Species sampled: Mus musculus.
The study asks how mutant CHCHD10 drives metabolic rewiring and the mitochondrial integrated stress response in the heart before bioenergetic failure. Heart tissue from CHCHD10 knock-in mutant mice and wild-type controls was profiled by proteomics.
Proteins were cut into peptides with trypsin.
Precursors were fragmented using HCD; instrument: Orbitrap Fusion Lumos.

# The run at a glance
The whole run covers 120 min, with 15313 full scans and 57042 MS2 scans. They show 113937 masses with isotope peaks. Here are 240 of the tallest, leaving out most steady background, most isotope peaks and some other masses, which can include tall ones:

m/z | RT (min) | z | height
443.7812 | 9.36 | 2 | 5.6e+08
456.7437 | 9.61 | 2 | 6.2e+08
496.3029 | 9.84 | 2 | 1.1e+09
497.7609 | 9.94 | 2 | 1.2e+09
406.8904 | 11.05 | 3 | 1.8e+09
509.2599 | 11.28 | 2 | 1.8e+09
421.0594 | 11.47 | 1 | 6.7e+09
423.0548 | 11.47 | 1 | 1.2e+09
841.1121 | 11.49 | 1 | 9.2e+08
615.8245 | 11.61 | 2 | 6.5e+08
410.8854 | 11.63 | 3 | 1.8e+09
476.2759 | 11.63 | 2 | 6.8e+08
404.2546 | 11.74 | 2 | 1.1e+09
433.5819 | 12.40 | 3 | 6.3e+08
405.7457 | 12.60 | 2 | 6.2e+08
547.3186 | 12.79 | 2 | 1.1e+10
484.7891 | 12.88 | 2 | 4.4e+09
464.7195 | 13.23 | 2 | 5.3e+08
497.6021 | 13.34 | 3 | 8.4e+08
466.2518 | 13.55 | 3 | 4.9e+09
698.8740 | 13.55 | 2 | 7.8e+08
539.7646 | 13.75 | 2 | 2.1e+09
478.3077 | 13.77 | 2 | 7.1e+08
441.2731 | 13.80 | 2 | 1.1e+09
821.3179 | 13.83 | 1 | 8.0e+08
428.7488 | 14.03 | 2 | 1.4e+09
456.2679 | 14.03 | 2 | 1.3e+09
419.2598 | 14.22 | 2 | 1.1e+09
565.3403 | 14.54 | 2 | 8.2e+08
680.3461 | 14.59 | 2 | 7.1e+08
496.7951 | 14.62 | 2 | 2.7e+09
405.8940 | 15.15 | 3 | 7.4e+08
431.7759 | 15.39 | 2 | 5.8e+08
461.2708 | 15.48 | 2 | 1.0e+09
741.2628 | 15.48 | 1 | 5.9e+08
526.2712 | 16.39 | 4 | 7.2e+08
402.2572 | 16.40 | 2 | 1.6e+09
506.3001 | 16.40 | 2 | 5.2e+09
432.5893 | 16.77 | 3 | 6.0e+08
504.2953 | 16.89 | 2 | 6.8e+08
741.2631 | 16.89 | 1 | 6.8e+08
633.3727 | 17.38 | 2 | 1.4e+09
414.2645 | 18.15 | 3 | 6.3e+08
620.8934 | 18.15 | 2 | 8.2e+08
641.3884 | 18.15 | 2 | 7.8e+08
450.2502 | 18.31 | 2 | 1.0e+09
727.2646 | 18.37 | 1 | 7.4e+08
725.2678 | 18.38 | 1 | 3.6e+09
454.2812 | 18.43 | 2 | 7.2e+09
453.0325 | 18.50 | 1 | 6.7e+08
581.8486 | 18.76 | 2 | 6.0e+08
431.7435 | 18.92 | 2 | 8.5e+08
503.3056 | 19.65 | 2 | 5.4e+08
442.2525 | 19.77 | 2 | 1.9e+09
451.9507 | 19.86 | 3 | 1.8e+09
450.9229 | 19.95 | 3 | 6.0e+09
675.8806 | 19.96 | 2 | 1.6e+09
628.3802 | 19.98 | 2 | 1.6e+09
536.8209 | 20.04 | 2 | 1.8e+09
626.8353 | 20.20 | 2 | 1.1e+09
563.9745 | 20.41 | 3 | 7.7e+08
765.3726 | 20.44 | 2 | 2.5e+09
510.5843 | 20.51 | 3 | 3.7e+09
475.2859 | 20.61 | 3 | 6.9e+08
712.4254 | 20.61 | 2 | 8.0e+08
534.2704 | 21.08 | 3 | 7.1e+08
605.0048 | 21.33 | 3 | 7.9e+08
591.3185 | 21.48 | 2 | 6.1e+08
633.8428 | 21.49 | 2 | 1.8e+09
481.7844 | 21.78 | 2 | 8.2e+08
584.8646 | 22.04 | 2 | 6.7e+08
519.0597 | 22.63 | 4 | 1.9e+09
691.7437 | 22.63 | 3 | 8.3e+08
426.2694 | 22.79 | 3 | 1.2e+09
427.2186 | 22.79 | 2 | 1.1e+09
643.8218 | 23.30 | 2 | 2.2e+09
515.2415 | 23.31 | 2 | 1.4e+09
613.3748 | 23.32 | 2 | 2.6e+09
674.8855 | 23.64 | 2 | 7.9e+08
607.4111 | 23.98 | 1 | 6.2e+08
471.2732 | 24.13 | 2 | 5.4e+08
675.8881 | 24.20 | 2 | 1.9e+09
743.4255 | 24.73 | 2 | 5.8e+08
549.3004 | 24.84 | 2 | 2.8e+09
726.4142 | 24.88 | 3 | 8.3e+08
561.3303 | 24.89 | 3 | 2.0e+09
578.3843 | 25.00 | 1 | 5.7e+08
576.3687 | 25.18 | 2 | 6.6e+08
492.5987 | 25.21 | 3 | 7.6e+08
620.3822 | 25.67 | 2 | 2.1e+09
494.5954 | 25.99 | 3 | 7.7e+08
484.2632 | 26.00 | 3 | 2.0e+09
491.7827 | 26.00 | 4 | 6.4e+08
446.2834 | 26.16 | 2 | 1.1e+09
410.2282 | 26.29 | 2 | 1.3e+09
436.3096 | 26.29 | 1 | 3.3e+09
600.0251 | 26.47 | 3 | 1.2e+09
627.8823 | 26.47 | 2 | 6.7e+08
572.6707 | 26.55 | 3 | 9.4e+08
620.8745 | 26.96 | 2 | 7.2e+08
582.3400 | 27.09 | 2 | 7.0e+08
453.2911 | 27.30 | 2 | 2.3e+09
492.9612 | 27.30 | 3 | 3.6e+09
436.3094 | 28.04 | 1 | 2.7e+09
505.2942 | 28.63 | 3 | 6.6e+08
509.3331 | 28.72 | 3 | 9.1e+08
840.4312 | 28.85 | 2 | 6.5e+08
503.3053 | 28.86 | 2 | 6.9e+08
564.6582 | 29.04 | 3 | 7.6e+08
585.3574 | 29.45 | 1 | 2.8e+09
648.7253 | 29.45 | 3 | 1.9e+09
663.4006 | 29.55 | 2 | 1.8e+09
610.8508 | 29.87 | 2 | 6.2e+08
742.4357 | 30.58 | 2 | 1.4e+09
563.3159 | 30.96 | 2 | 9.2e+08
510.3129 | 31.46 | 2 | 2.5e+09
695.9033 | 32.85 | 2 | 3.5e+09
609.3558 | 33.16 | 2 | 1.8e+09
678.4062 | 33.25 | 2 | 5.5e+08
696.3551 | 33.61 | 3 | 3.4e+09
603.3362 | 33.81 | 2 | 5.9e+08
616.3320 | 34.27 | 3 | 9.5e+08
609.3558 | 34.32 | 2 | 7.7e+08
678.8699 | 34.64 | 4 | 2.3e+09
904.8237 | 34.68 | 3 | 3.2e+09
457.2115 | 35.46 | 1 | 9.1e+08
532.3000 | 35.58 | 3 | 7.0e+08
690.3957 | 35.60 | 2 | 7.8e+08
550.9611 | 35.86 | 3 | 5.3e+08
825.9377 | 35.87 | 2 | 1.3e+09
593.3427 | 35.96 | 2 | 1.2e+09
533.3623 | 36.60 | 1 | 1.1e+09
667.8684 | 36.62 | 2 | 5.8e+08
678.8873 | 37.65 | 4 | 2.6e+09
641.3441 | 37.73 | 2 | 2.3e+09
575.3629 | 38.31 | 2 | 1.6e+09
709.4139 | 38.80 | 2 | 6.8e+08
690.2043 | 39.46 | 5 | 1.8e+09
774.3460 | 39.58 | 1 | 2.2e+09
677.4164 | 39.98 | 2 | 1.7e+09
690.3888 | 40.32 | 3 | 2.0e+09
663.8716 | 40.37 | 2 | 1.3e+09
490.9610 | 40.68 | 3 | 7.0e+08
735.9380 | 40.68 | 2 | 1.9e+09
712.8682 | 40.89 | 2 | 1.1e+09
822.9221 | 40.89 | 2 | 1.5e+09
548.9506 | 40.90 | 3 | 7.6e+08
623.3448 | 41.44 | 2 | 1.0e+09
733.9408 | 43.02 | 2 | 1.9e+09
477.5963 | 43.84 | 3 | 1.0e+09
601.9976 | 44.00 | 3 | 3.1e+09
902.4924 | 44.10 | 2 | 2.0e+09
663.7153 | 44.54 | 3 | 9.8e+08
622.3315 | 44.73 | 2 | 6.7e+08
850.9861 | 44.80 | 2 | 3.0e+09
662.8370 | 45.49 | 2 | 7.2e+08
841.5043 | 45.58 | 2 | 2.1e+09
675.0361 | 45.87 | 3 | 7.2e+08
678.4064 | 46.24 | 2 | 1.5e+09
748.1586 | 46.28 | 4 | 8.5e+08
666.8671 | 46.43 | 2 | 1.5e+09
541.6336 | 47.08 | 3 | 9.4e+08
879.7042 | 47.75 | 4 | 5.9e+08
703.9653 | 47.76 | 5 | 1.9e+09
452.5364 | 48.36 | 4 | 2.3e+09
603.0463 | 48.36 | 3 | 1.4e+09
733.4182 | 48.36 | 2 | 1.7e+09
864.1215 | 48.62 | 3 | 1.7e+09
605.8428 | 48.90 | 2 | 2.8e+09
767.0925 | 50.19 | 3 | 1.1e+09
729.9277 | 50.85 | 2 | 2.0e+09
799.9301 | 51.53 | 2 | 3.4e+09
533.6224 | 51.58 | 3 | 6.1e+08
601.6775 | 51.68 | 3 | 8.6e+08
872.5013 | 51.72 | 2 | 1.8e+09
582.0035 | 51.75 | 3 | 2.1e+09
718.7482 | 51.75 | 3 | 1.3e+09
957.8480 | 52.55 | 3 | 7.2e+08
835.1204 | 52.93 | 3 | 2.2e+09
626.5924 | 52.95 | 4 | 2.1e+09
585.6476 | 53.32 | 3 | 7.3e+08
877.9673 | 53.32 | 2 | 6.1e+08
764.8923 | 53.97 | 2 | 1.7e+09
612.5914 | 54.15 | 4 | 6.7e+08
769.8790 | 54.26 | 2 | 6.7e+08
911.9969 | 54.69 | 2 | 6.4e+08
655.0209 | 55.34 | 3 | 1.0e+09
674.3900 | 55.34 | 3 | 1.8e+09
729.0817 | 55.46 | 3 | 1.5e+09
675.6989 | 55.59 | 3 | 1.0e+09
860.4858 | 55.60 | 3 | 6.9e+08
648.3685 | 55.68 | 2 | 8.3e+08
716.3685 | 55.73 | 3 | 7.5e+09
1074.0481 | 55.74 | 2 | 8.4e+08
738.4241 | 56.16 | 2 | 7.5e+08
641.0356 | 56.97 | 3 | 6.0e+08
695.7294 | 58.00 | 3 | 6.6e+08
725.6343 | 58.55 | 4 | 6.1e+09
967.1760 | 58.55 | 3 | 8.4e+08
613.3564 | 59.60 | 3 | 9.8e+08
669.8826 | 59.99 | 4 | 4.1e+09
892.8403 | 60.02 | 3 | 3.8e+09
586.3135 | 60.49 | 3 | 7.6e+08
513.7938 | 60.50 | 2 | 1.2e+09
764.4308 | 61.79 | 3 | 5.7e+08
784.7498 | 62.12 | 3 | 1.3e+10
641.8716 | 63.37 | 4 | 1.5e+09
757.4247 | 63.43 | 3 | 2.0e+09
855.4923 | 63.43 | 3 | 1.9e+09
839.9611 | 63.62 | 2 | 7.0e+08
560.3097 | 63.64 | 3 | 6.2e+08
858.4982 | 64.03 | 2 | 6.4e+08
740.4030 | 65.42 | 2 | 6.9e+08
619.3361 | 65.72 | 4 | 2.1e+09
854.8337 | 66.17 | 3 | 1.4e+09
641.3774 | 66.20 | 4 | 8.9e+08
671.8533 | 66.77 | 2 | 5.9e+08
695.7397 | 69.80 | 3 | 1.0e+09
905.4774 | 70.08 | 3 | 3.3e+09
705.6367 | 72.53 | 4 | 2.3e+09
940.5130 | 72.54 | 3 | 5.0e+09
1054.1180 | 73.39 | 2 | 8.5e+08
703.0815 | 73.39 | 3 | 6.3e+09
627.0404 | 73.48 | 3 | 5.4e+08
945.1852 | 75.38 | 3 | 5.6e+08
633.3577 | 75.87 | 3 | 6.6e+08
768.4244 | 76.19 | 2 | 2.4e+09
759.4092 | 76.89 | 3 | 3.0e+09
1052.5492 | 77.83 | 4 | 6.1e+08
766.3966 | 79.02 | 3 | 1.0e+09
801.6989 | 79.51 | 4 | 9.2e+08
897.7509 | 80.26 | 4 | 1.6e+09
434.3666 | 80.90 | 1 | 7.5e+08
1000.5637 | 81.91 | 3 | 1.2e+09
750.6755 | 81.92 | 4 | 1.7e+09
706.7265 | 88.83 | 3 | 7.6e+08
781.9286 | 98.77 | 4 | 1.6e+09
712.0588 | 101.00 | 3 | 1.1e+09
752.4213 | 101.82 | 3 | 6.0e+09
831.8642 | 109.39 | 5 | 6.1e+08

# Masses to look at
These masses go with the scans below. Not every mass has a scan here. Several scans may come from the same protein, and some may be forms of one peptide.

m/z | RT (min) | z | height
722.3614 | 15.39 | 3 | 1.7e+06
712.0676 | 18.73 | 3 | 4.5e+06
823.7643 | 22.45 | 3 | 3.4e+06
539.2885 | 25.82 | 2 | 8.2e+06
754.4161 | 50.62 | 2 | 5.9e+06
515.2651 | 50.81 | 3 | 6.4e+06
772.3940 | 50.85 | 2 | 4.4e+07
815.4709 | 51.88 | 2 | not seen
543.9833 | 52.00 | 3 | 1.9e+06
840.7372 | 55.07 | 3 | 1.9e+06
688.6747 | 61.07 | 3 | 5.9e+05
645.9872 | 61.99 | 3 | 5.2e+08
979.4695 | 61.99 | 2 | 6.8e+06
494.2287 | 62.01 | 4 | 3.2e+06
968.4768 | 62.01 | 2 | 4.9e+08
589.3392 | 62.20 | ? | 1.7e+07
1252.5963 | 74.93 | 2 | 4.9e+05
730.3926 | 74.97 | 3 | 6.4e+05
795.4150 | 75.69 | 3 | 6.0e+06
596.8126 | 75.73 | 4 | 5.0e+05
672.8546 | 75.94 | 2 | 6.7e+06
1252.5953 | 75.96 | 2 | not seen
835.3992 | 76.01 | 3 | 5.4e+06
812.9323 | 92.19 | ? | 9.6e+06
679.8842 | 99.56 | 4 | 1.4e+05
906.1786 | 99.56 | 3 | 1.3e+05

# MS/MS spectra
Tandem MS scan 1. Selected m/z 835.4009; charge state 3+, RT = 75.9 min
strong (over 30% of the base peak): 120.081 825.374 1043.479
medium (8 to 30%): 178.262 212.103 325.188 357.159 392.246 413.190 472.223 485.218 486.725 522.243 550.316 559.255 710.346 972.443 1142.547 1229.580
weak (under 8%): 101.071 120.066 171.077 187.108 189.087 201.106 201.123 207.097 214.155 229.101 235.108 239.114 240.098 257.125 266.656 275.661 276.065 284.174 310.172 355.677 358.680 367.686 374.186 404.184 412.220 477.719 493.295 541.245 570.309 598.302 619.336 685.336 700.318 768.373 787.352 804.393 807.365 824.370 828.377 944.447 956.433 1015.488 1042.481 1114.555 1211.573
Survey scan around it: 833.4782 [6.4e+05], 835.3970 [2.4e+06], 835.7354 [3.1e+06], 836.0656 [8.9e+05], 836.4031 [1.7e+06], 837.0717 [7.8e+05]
Candidates:
1. [TMTpro]-STGC[Carbamidomethyl]DFAVSPNLM[Oxidation]PMQQIST (probable, 95%)
Fragment annotation:
101.07	imm(Q)
120.07	y1
120.08	imm(F)
187.11	int. VS
189.09	y2-H2O
201.11	int. PM-CO
201.12	int. IS
207.10	y2
212.10	int. PN
229.10	int. PM
257.13	int. QQ
276.07	int. C[Carbamidomethyl]D
325.19	int. PNL
357.16	int. PMQ
392.25	b1
412.22	int. SPNL
472.22	int. PNLM[Oxidation]
485.22	int. PMQQ
493.30	b2
550.32	b3
598.30	int. PMQQI
685.34	int. PMQQIS
700.32	int. PNLM[Oxidation]PM
710.35	b4
804.39	y7
807.37	b5-H2O
825.37	b5
944.45	a6
972.44	b6
1015.49	a7
1043.48	b7
1114.56	a8
1142.55	b8
1211.57	b9-H2O
1229.58	b9

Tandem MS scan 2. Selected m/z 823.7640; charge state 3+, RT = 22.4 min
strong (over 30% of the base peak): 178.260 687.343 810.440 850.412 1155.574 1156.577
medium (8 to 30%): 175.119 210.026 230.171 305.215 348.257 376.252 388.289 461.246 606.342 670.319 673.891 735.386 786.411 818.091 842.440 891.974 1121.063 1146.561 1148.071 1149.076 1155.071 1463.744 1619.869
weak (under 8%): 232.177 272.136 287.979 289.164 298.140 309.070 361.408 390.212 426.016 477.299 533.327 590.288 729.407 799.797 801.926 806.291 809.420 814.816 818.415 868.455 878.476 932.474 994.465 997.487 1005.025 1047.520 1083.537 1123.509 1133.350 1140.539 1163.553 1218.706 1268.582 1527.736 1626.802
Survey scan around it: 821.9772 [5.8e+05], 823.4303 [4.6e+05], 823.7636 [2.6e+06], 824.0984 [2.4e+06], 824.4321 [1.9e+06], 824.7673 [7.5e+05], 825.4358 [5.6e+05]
Candidates:
1. [TMTpro]-ATEEDGSEQK[TMTpro]VPEATNR (confident, 99%)
Fragment annotation:
175.12	y1
272.14	y2-NH3
289.16	y2
298.14	int. PEA
305.22	tag ion
348.26	a1
376.25	b1
390.21	y3
461.25	y4
477.30	b2
590.29	y5
606.34	b3
670.32	y6-NH3
673.89	y9^2+
687.34	y6
729.41	y10-H2O^2+
735.39	b4
786.41	y7
801.93	y12-NH3^2+
810.44	y12^2+
818.09	p-NH3^3+
842.44	b10^2+
850.41	b5
891.97	b11^2+
932.47	y14^2+
994.47	b7
1005.03	b13^2+
1047.52	y16^2+
1123.51	b8
1218.71	y8
1619.87	y12

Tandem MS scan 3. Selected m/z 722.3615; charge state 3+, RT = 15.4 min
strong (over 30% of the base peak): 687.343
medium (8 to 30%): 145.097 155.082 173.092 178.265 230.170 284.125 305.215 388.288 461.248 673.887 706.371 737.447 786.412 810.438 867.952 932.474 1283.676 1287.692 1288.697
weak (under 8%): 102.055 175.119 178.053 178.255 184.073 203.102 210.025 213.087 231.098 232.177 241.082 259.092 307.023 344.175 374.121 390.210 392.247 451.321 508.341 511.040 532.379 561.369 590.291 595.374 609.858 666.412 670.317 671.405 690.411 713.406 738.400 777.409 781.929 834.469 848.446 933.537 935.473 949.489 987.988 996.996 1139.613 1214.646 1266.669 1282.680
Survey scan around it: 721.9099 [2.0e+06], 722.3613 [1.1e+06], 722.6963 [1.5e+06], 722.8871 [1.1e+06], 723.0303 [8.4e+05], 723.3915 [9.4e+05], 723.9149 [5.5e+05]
Against scan 2, this peptide measures about 304.21 Da lighter. The peaks in common include scan 2's y3, y4, y5, y6, y7, y9^2+, y12^2+ and y14^2+. Shifted by that mass: that scan's b2 to 173.09.
Candidates:
1. ATEEDGSEQK[TMTpro]VPEATNR (confident, 99%)
Fragment annotation:
102.06	imm(E)
145.10	a2
155.08	b2-H2O
173.09	b2
175.12	y1
203.10	int. TE-CO
213.09	int. TE-H2O
231.10	int. TE
241.08	int. EE-H2O
259.09	int. EE
284.13	b3-H2O
305.22	tag ion
344.18	y6^2+
374.12	int. EED
390.21	y3
461.25	y4
532.38	int. K[TMTpro]V
561.37	int. QK[TMTpro]
590.29	y5
609.86	y8^2+
670.32	y6-NH3
673.89	y9^2+
687.34	y6
690.41	int. EQK[TMTpro]
781.93	y11^2+
786.41	y7
810.44	y12^2+
867.95	y13^2+
932.47	y14^2+
987.99	y15-H2O^2+
997.00	y15^2+

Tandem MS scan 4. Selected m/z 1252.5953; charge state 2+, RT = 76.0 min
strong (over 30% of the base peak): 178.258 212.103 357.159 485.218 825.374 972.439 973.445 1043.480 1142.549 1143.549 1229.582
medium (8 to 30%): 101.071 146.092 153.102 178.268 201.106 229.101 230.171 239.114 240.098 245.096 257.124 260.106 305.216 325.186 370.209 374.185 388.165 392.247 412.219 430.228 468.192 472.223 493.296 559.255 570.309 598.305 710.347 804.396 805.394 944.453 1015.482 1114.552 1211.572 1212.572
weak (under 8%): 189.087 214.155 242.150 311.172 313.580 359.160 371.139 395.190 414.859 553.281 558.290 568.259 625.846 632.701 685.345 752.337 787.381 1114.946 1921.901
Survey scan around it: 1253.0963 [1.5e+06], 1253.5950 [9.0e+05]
Same neutral mass as scan 1, in a different charge state and at about the same time. Recurring here: that scan's b2, b4, b5, b6, b7, b8, b9 and y7.
Candidates:
1. [TMTpro]-STGC[Carbamidomethyl]DFAVSPNLM[Oxidation]PMQQIST (probable, 90%)
Fragment annotation:
101.07	imm(Q)
189.09	y2-H2O
305.22	tag ion
325.19	int. PNL
357.16	int. PMQ
370.21	int. QQI
388.17	int. MQQ
392.25	b1
412.22	int. SPNL
430.23	y4-H2O
472.22	int. PNLM[Oxidation]
485.22	int. PMQQ
493.30	b2
558.29	y5-H2O
598.31	int. PMQQI
710.35	b4
804.40	y7
805.39	y7 iso1
825.37	b5
944.45	a6
972.44	b6
973.45	b6 iso1
1015.48	a7
1043.48	b7
1114.55	a8
1142.55	b8
1143.55	b8 iso1
1211.57	b9-H2O
1212.57	b9-H2O iso1
1229.58	b9

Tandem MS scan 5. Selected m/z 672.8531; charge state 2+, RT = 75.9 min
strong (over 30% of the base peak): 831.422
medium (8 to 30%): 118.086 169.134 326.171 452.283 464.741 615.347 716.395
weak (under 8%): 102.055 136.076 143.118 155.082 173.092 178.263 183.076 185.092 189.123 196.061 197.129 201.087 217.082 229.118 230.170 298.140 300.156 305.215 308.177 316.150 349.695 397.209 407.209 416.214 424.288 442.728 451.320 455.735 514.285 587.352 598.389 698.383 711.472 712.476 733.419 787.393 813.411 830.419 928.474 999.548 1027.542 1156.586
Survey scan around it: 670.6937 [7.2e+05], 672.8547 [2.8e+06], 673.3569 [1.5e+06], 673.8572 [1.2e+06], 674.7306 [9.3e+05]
Candidates:
1. [TMTpro]-FYTDPVEAV (confident, 99%)
Fragment annotation:
102.06	imm(E)
118.09	y1
136.08	imm(Y)
169.13	int. PV-CO
173.09	int. EA-CO
183.08	int. EA-H2O
189.12	y2
197.13	int. PV
201.09	int. EA
217.08	int. TD
229.12	int. VE
300.16	y3-H2O
305.22	tag ion
326.17	int. PVE
397.21	int. PVEA
424.29	a1
452.28	b1
514.29	y5
587.35	a2
615.35	b2
698.38	b3-H2O
716.40	b3
813.41	b4-H2O
831.42	b4
928.47	b5
999.55	a6
1027.54	b6
1156.59	b7

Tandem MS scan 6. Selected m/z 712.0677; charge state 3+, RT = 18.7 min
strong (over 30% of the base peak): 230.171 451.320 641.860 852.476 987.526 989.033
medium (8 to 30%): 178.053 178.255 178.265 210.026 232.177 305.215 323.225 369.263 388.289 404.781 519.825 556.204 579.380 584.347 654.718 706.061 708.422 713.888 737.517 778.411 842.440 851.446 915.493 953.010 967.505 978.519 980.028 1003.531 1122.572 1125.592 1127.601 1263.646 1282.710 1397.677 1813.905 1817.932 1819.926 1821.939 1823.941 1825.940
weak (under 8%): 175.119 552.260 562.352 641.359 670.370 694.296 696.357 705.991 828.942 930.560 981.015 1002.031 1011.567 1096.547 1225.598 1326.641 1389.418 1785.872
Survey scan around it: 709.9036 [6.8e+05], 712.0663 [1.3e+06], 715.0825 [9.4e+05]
Candidates:
1. [TMTpro]-K[TMTpro]ATEEDGSEQK[TMTpro] (confident, 99%)
Fragment annotation:
305.22	tag ion
369.26	b1^2+
404.78	b2^2+
451.32	y1
519.83	b4^2+
562.35	y2-NH3
579.38	y2
584.35	b5^2+
641.86	b6^2+
670.37	b7^2+
706.06	p-H2O^3+
708.42	y3
713.89	b8^2+
737.52	b1
778.41	b9^2+
842.44	b10^2+
852.48	y5
967.51	y6
1096.55	y7
1225.60	y8
1282.71	b6
1326.64	y9
1397.68	y10

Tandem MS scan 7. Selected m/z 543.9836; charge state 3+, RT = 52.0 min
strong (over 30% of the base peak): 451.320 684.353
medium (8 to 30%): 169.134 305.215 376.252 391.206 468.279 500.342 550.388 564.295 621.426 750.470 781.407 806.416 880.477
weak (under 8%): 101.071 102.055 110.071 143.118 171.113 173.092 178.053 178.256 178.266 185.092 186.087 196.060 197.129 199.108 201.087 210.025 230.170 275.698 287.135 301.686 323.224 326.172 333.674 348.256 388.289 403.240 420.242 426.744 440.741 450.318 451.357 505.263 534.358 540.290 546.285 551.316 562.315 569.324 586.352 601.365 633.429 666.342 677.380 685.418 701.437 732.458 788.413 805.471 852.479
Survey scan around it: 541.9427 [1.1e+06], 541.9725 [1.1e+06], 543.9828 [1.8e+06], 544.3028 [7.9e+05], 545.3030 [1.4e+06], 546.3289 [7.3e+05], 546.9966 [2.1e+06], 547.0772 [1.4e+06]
Candidates:
1. [TMTpro]-YTDPVEAVK[TMTpro] (confident, 99%)
Fragment annotation:
102.06	imm(E)
143.12	int. AV-CO
169.13	int. PV-CO
171.11	int. AV
173.09	int. EA-CO
197.13	int. PV
201.09	int. EA
275.70	y2^2+
305.22	tag ion
326.17	int. PVE
451.32	y1
468.28	b1
550.39	y2
551.32	b2-H2O
569.32	b2
621.43	y3
666.34	b3-H2O
684.35	b3
732.46	y4-H2O
750.47	y4
781.41	b4
852.48	a5
880.48	b5

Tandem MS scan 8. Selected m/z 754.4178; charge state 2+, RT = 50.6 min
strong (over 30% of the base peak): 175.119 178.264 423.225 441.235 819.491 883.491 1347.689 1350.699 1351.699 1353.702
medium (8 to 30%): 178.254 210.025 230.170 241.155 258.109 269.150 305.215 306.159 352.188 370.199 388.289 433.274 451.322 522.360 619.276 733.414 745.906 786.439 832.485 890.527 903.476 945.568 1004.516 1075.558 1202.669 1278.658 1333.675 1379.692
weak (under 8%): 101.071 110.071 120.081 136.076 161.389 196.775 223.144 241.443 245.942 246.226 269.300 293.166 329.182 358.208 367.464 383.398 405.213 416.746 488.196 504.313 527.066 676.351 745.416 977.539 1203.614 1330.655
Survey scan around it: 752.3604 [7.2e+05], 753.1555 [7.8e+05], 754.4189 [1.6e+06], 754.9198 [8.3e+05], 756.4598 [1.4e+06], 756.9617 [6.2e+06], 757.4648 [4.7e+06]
Candidates:
1. [TMTpro]-QATQVLQEMR (confident, 99%)
Fragment annotation:
101.07	imm(Q)
175.12	y1
305.22	tag ion
306.16	y2
329.18	int. TQV
433.27	b1
504.31	b2
676.35	y5
733.41	b4
745.42	p-H2O^2+
745.91	p-NH3^2+
832.49	b5
903.48	y7
945.57	b6
1004.52	y8
1075.56	y9
1202.67	b8

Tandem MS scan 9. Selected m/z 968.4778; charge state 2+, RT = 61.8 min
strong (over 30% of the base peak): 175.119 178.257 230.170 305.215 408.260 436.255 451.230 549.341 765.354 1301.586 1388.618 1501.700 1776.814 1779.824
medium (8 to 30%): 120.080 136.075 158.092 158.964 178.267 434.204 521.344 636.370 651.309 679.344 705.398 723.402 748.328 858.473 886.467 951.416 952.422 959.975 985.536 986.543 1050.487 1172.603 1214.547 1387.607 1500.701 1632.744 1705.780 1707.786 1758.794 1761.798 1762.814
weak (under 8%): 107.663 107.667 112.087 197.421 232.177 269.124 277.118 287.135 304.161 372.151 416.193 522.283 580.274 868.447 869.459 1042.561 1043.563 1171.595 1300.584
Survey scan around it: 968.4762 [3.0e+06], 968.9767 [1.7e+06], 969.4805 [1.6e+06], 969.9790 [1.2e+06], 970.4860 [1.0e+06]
Candidates:
1. [TMTpro]-MISSYVGENAEFER (confident, 99%)
Fragment annotation:
112.09	imm(R-NH3)
120.08	imm(F)
136.08	imm(Y)
158.09	y1-NH3
175.12	y1
277.12	int. EF
287.14	y2-NH3
304.16	y2
305.22	tag ion
372.15	int. GENA
408.26	a1
434.20	y3-NH3
436.26	b1
451.23	y3
521.34	a2
549.34	b2
580.27	y4
636.37	b3
651.31	y5
705.40	b4-H2O
723.40	b4
748.33	y6-NH3
765.35	y6
858.47	a5
868.45	b5-H2O
886.47	b5
951.42	y8
985.54	b6
986.54	b6 iso1
1042.56	b7
1043.56	b7 iso1
1050.49	y9
1171.60	b8
1300.58	y11
1387.61	y12
1500.70	y13

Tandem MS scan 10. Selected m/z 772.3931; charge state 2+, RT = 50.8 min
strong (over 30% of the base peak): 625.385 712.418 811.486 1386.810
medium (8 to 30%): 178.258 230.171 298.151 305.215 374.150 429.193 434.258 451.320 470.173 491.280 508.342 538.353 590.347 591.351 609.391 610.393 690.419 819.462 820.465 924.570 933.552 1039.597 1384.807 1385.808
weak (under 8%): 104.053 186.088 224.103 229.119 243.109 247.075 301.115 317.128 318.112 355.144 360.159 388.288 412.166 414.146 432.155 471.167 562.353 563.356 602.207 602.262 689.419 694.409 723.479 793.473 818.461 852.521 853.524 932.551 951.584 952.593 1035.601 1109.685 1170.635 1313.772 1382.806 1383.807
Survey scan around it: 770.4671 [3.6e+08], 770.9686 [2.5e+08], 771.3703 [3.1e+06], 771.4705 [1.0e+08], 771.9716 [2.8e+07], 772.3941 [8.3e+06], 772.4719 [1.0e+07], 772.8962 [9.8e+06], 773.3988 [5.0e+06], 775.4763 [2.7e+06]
Candidates:
1. GMGGAMDLVSSSK[TMTpro] (confident, 99%)
Fragment annotation:
104.05	imm(M)
186.09	int. GGA
305.22	tag ion
317.13	int. MGGA
318.11	int. AMD
360.16	int. MDL
374.15	b5
451.32	y1
538.35	y2
602.21	b7-H2O
625.39	y3
694.41	y4-H2O
712.42	y4
793.47	y5-H2O
811.49	y5
924.57	y6
1039.60	y7
1170.64	y8

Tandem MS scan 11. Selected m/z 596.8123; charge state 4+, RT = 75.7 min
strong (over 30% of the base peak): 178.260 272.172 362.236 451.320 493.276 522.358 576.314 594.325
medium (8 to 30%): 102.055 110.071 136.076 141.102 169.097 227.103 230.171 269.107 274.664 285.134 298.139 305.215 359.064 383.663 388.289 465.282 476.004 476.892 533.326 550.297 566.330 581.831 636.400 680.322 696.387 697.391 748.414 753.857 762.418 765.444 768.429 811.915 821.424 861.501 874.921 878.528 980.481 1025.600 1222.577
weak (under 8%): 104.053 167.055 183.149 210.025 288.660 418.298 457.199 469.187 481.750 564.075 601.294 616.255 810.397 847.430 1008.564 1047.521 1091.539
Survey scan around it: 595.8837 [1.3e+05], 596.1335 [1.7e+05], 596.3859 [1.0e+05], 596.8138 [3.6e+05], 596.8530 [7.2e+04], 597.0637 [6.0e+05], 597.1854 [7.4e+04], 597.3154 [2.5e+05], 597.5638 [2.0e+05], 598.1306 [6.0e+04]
Candidates:
1. [TMTpro]-GMTPAEAEMHFLENAK[TMTpro] (confident, 99%)
Fragment annotation:
102.06	imm(E)
104.05	imm(M)
110.07	imm(H)
141.10	int. PA-CO
169.10	int. PA
269.11	int. MH
285.13	int. HF
298.14	int. PAE
305.22	tag ion
362.24	b1
451.32	y1
465.28	a2
469.19	int. AEMH
493.28	b2
522.36	y2
566.33	a3
576.31	b3-H2O
581.83	y7^2+
594.33	b3
636.40	y3
680.32	b10^2+
748.41	y4-NH3
753.86	b11^2+
762.42	b5
765.44	y4
810.40	b12^2+
811.92	y11^2+
847.43	y12^2+
861.50	y5-NH3
874.92	b13^2+
878.53	y5
1008.56	y6-NH3
1025.60	y6
1091.54	b8
1222.58	b9

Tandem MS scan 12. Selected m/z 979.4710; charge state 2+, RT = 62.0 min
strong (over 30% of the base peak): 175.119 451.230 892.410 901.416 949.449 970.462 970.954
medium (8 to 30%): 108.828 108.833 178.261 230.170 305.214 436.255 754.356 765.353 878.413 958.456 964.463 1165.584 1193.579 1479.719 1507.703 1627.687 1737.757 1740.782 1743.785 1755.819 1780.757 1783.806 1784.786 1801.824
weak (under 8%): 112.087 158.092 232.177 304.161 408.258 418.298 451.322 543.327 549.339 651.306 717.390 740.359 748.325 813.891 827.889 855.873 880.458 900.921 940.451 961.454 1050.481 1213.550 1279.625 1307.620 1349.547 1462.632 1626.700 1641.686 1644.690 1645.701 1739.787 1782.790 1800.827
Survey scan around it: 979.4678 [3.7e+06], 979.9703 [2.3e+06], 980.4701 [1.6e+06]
Candidates: no reliable match

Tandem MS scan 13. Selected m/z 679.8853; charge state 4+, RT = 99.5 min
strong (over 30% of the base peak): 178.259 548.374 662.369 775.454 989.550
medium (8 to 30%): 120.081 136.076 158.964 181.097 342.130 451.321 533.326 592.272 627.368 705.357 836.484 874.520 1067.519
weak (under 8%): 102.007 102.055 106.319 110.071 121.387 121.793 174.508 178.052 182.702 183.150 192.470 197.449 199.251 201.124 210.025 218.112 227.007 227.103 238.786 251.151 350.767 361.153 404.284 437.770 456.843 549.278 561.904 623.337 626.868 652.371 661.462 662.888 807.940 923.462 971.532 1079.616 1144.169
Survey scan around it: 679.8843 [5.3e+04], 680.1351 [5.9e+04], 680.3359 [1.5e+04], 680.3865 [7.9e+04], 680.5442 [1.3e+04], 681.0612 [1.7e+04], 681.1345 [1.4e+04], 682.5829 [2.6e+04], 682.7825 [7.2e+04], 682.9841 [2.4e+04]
Candidates:
1. [TMTpro]-VEEIVDIGSFAPEDIHIPK[TMTpro] (confident, 99%)
Fragment annotation:
102.06	imm(E)
110.07	imm(H)
120.08	imm(F)
227.10	int. PE
251.15	int. IH
342.13	int. PED
404.28	b1
451.32	y1
533.33	b2
548.37	y2
592.27	int. PEDIH
626.87	y8^2+
627.37	y8^2+ iso1
661.46	y3
662.37	b3
705.36	int. PEDIHI
775.45	b4
807.94	y12^2+
874.52	b5
971.53	y15^2+
989.55	b6

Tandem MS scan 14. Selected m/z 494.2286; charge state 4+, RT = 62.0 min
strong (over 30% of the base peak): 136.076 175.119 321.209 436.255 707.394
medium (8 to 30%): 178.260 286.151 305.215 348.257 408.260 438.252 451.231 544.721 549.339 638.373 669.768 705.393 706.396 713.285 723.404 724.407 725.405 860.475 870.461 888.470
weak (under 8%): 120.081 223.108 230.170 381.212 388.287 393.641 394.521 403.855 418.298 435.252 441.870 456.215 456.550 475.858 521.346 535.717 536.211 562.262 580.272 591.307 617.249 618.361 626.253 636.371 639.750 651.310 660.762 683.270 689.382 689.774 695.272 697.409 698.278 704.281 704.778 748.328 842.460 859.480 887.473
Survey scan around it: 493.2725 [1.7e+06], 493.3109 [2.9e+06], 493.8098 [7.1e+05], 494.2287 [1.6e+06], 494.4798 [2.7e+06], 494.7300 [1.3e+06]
Compared with scan 9, this peptide measures about 37.94 Da heavier. Recurring here: that scan's b1, b2, b3, b4, y1, y3, y4 and y5.
Candidates:
1. [TMTpro]-MISSYVGENAEFER plus a calcium ion in place of two protons (+37.947 Da), site not determined (probable, 90%)
Fragment annotation:
120.08	imm(F)
136.08	imm(Y)
175.12	y1
286.15	y2-H2O
305.22	tag ion
408.26	a1
436.26	b1
451.23	y3
521.35	a2
535.72	y9-H2O^2+
536.21	y9-NH3^2+
544.72	y9^2+
549.34	b2
562.26	y4-H2O
580.27	y4
617.25	y10-H2O^2+
618.36	b3-H2O
626.25	y10^2+
636.37	b3
651.31	y5
660.76	y11-H2O^2+
669.77	y11^2+
704.28	y12-H2O^2+
704.78	y12-H2O^2+ iso1
705.39	b4-H2O
713.29	y12^2+
723.40	b4
748.33	y6-NH3

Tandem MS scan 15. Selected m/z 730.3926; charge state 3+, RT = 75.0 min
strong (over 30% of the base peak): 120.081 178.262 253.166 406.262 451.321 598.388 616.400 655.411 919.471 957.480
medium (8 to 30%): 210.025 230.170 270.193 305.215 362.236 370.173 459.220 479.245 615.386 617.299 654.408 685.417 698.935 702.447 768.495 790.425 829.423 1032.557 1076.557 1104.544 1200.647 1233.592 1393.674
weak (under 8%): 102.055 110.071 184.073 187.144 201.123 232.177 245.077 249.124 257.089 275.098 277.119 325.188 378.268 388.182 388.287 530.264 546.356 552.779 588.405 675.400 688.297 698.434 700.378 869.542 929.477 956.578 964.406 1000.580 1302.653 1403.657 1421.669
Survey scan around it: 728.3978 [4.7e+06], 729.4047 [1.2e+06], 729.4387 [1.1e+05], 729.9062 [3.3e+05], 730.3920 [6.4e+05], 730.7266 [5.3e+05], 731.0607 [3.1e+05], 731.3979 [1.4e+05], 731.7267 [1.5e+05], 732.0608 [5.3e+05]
Candidates:
1. IRPGEFEQFESTIGFK[TMTpro] (confident, 99%)
Fragment annotation:
102.06	imm(E)
120.08	imm(F)
249.12	int. EF-CO
253.17	b2-NH3
270.19	b2
277.12	int. EF
305.22	tag ion
451.32	y1
479.25	b8^2+
552.78	b9^2+
598.39	y2
617.30	b10^2+
655.41	y3
688.30	int. PGEFEQ
700.38	b6
768.50	y4
829.42	b7
869.54	y5
956.58	y6
957.48	b8
1076.56	a9
1104.54	b9
1233.59	b10
1393.67	a12
1403.66	b12-H2O
1421.67	b12

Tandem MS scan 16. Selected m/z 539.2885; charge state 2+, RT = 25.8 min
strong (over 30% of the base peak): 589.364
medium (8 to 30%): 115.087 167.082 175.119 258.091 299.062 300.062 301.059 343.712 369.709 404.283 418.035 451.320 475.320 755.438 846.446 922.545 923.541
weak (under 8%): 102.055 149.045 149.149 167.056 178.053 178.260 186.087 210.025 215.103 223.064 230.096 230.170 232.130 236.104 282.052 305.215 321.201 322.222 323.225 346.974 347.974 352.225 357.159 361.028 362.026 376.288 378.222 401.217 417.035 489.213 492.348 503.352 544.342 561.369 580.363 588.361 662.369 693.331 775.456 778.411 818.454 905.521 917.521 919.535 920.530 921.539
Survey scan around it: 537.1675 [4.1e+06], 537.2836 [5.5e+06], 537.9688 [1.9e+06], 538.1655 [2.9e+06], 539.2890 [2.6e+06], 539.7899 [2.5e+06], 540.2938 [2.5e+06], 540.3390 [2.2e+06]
Candidates:
1. [TMTpro]-VANPC[Carbamidomethyl]VN (likely, 75%)
2. anything else (unlikely, 25%)
Fragment annotation:
215.10	y2-NH3
232.13	y2
305.22	tag ion
357.16	int. PC[Carbamidomethyl]V
376.29	a1
404.28	b1
475.32	b2
489.21	y4
561.37	a3
589.36	b3
818.45	a5
846.45	b5

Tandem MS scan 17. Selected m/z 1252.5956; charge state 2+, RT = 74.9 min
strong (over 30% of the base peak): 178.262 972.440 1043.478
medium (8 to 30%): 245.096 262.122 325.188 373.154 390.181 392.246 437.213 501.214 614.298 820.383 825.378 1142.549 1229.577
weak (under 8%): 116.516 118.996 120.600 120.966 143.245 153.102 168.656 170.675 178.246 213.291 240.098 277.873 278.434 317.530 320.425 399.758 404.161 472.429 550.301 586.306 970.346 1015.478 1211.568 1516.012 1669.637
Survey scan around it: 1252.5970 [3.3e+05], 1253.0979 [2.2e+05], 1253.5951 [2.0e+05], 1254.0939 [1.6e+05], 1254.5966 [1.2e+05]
The same precursor as scan 4. A modification may sit on another residue here, which would move the fragments between the two sites. Recurring here: that scan's b1, b5, b6, b7, b8 and b9.
Candidates:
1. [TMTpro]-STGC[Carbamidomethyl]DFAVSPNLMPM[Oxidation]QQIST (likely, 80%)
2. [TMTpro]-STGC[Carbamidomethyl]DFAVSPNLM[Oxidation]PMQQIST (unlikely, 10%)
Fragment annotation (top candidate):
325.19	int. PNL
373.15	int. PM[Oxidation]Q
392.25	b1
404.16	int. M[Oxidation]QQ
501.21	int. PM[Oxidation]QQ
614.30	int. PM[Oxidation]QQI
820.38	y7
825.38	b5
972.44	b6
1015.48	a7
1043.48	b7
1142.55	b8
1211.57	b9-H2O
1229.58	b9

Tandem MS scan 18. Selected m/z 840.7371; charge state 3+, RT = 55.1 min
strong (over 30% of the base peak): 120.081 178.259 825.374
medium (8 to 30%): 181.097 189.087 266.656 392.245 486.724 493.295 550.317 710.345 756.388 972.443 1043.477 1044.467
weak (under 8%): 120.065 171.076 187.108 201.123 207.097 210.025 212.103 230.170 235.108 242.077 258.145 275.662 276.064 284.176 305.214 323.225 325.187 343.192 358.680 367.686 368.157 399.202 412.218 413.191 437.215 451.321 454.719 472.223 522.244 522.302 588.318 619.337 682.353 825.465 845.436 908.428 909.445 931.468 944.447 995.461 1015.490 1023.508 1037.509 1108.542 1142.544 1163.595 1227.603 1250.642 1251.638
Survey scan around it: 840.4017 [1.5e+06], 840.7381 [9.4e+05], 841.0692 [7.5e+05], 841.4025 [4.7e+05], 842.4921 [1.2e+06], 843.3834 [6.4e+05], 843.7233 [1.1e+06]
Compared with scan 1, the neutral mass is about 16.01 Da heavier. The peaks in common include scan 1's b3, b4, b5, b6, b7, b8, y1 and y2.
Candidates:
1. [TMTpro]-STGC[Carbamidomethyl]DFAVSPNLM[Oxidation]PM[Oxidation]QQIST (probable, 90%)
Fragment annotation:
120.07	y1
120.08	imm(F)
187.11	int. VS
189.09	y2-H2O
201.12	int. IS
207.10	y2
212.10	int. PN
258.15	int. AVS
276.06	int. C[Carbamidomethyl]D
305.21	tag ion
325.19	int. PNL
392.25	b1
412.22	int. SPNL
472.22	int. PNLM[Oxidation]
493.30	b2
550.32	b3
682.35	a4
710.35	b4
756.39	y7-CH4SO
825.37	b5
944.45	a6
972.44	b6
1015.49	a7
1043.48	b7
1142.54	b8
1227.60	y11-CH4SO

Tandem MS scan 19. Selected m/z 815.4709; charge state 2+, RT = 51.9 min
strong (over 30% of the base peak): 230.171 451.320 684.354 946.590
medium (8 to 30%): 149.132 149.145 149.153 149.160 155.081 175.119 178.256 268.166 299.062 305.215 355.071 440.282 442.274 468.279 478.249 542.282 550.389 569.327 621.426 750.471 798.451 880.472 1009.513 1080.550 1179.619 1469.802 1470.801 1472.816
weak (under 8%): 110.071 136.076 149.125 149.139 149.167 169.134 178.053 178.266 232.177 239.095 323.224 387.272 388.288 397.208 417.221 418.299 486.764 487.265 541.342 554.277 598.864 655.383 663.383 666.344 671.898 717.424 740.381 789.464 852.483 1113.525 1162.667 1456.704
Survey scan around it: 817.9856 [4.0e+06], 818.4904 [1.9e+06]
The same neutral mass as scan 7, at another charge and at about the same time. Shared peaks include that scan's b1, b2, b3, b5, y1, y2, y3 and y4.
Candidates:
1. [TMTpro]-YTDPVEAVK[TMTpro] (confident, 99%)
Fragment annotation:
136.08	imm(Y)
305.22	tag ion
397.21	int. PVEA
440.28	a1
451.32	y1
468.28	b1
550.39	y2
569.33	b2
621.43	y3
666.34	b3-H2O
684.35	b3
750.47	y4
852.48	a5
880.47	b5
946.59	y6
1009.51	b6
1080.55	b7
1162.67	y8
1179.62	b8

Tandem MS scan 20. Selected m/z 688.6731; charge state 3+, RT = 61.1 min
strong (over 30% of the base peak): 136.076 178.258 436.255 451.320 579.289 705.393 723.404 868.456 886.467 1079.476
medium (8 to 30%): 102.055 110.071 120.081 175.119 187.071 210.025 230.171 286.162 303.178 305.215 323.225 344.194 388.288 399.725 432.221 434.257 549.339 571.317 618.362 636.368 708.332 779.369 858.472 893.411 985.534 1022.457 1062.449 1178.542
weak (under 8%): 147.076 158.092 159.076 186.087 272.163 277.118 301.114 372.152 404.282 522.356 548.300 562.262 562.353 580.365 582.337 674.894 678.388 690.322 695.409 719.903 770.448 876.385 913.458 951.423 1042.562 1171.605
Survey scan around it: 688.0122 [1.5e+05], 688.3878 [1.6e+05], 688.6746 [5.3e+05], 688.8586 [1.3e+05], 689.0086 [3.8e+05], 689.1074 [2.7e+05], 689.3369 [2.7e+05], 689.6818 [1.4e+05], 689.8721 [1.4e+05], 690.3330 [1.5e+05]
Relative to scan 9, the neutral mass is about 128.06 Da heavier. Recurring here: that scan's b1, b2, b3, b4, b5, b6, b7 and b8. Shifted by that mass: that scan's y1 to 303.18 (y2 here), y2 to 432.22 (y3 here), y3 to 579.29 (y4 here), y4 to 708.33 (y5 here), y5 to 779.37 (y6 here).
Candidates:
1. [TMTpro]-MISSYVGENAEFERQ (confident, 99%)
Fragment annotation:
102.06	imm(E)
120.08	imm(F)
136.08	imm(Y)
147.08	y1
158.09	int. NA-CO
159.08	int. GE-CO
186.09	int. NA
187.07	int. GE
277.12	int. EF
301.11	int. GEN
303.18	y2
305.22	tag ion
372.15	int. GENA
432.22	y3
436.26	b1
549.34	b2
562.26	y4-NH3
579.29	y4
618.36	b3-H2O
636.37	b3
690.32	y5-H2O
695.41	a4
705.39	b4-H2O
708.33	y5
723.40	b4
779.37	y6
858.47	a5
868.46	b5-H2O
876.39	y7-NH3
886.47	b5
893.41	y7
985.53	b6
1022.46	y8
1042.56	b7
1062.45	y9-NH3
1079.48	y9
1171.61	b8
1178.54	y10

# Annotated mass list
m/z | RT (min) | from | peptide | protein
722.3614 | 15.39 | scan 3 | ATEEDGSEQK[TMTpro]VPEATNR | Serpinc1
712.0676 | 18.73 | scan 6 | [TMTpro]-K[TMTpro]ATEEDGSEQK[TMTpro] | Serpinc1
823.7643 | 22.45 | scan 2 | [TMTpro]-ATEEDGSEQK[TMTpro]VPEATNR | Serpinc1
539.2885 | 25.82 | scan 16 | [TMTpro]-VANPC[Carbamidomethyl]VN (uncertain) | Serpinc1, if the peptide is right
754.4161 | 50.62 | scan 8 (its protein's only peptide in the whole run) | [TMTpro]-QATQVLQEMR | Plekho2 (rests on one peptide)
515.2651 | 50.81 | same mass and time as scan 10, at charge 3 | GMGGAMDLVSSSK[TMTpro] | Oxct1
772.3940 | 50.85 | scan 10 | GMGGAMDLVSSSK[TMTpro] | Oxct1
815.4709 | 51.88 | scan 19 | [TMTpro]-YTDPVEAVK[TMTpro] | Oxct1
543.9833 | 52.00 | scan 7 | [TMTpro]-YTDPVEAVK[TMTpro] | Oxct1
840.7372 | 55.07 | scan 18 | [TMTpro]-STGC[Carbamidomethyl]DFAVSPNLM[Oxidation]PM[Oxidation]QQIST | Oxct1
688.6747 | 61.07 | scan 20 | [TMTpro]-MISSYVGENAEFERQ | Oxct1
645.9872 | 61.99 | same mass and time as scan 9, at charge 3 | [TMTpro]-MISSYVGENAEFER | Oxct1
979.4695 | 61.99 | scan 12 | unknown | -
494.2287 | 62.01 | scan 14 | [TMTpro]-MISSYVGENAEFER with a calcium ion in place of two protons (+37.947 Da) (unlocalised) | Oxct1
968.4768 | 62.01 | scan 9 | [TMTpro]-MISSYVGENAEFER | Oxct1
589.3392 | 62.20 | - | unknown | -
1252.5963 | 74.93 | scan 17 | [TMTpro]-STGC[Carbamidomethyl]DFAVSPNLMPM[Oxidation]QQIST (site uncertain) | Oxct1
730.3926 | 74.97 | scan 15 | IRPGEFEQFESTIGFK[TMTpro] | Epb41l3
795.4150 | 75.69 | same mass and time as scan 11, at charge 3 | [TMTpro]-GMTPAEAEMHFLENAK[TMTpro] | Epb41l3
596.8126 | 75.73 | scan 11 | [TMTpro]-GMTPAEAEMHFLENAK[TMTpro] | Epb41l3
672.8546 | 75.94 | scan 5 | [TMTpro]-FYTDPVEAV | Oxct1
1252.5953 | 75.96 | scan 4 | [TMTpro]-STGC[Carbamidomethyl]DFAVSPNLM[Oxidation]PMQQIST | Oxct1
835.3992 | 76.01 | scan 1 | [TMTpro]-STGC[Carbamidomethyl]DFAVSPNLM[Oxidation]PMQQIST | Oxct1
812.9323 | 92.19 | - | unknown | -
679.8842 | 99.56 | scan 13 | [TMTpro]-VEEIVDIGSFAPEDIHIPK[TMTpro] | Oxct1
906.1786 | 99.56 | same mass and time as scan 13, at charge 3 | [TMTpro]-VEEIVDIGSFAPEDIHIPK[TMTpro] | Oxct1

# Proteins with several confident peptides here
- Scans 1, 4, 5, 7, 9, 10, 13, 14, 17, 18, 19 and 20: 7 peptides of Succinyl-CoA:3-ketoacid coenzyme A transferase 1, mitochondrial (Oxct1, Q9D0K2). These scans cover residues 42-51, 111-125, 245-263, 422-434 and 501-520 of its 520 residues.
- Scans 2, 3 and 6: 2 peptides of Antithrombin-III (Serpinc1, P32261). These scans cover residues 62-79 of its 465 residues. Scan 16 may belong here too.
- Scans 11 and 15: 2 peptides of Band 4.1-like protein 3 (Epb41l3, Q9WV92). These scans cover residues 284-299 and 359-374 of its 929 residues.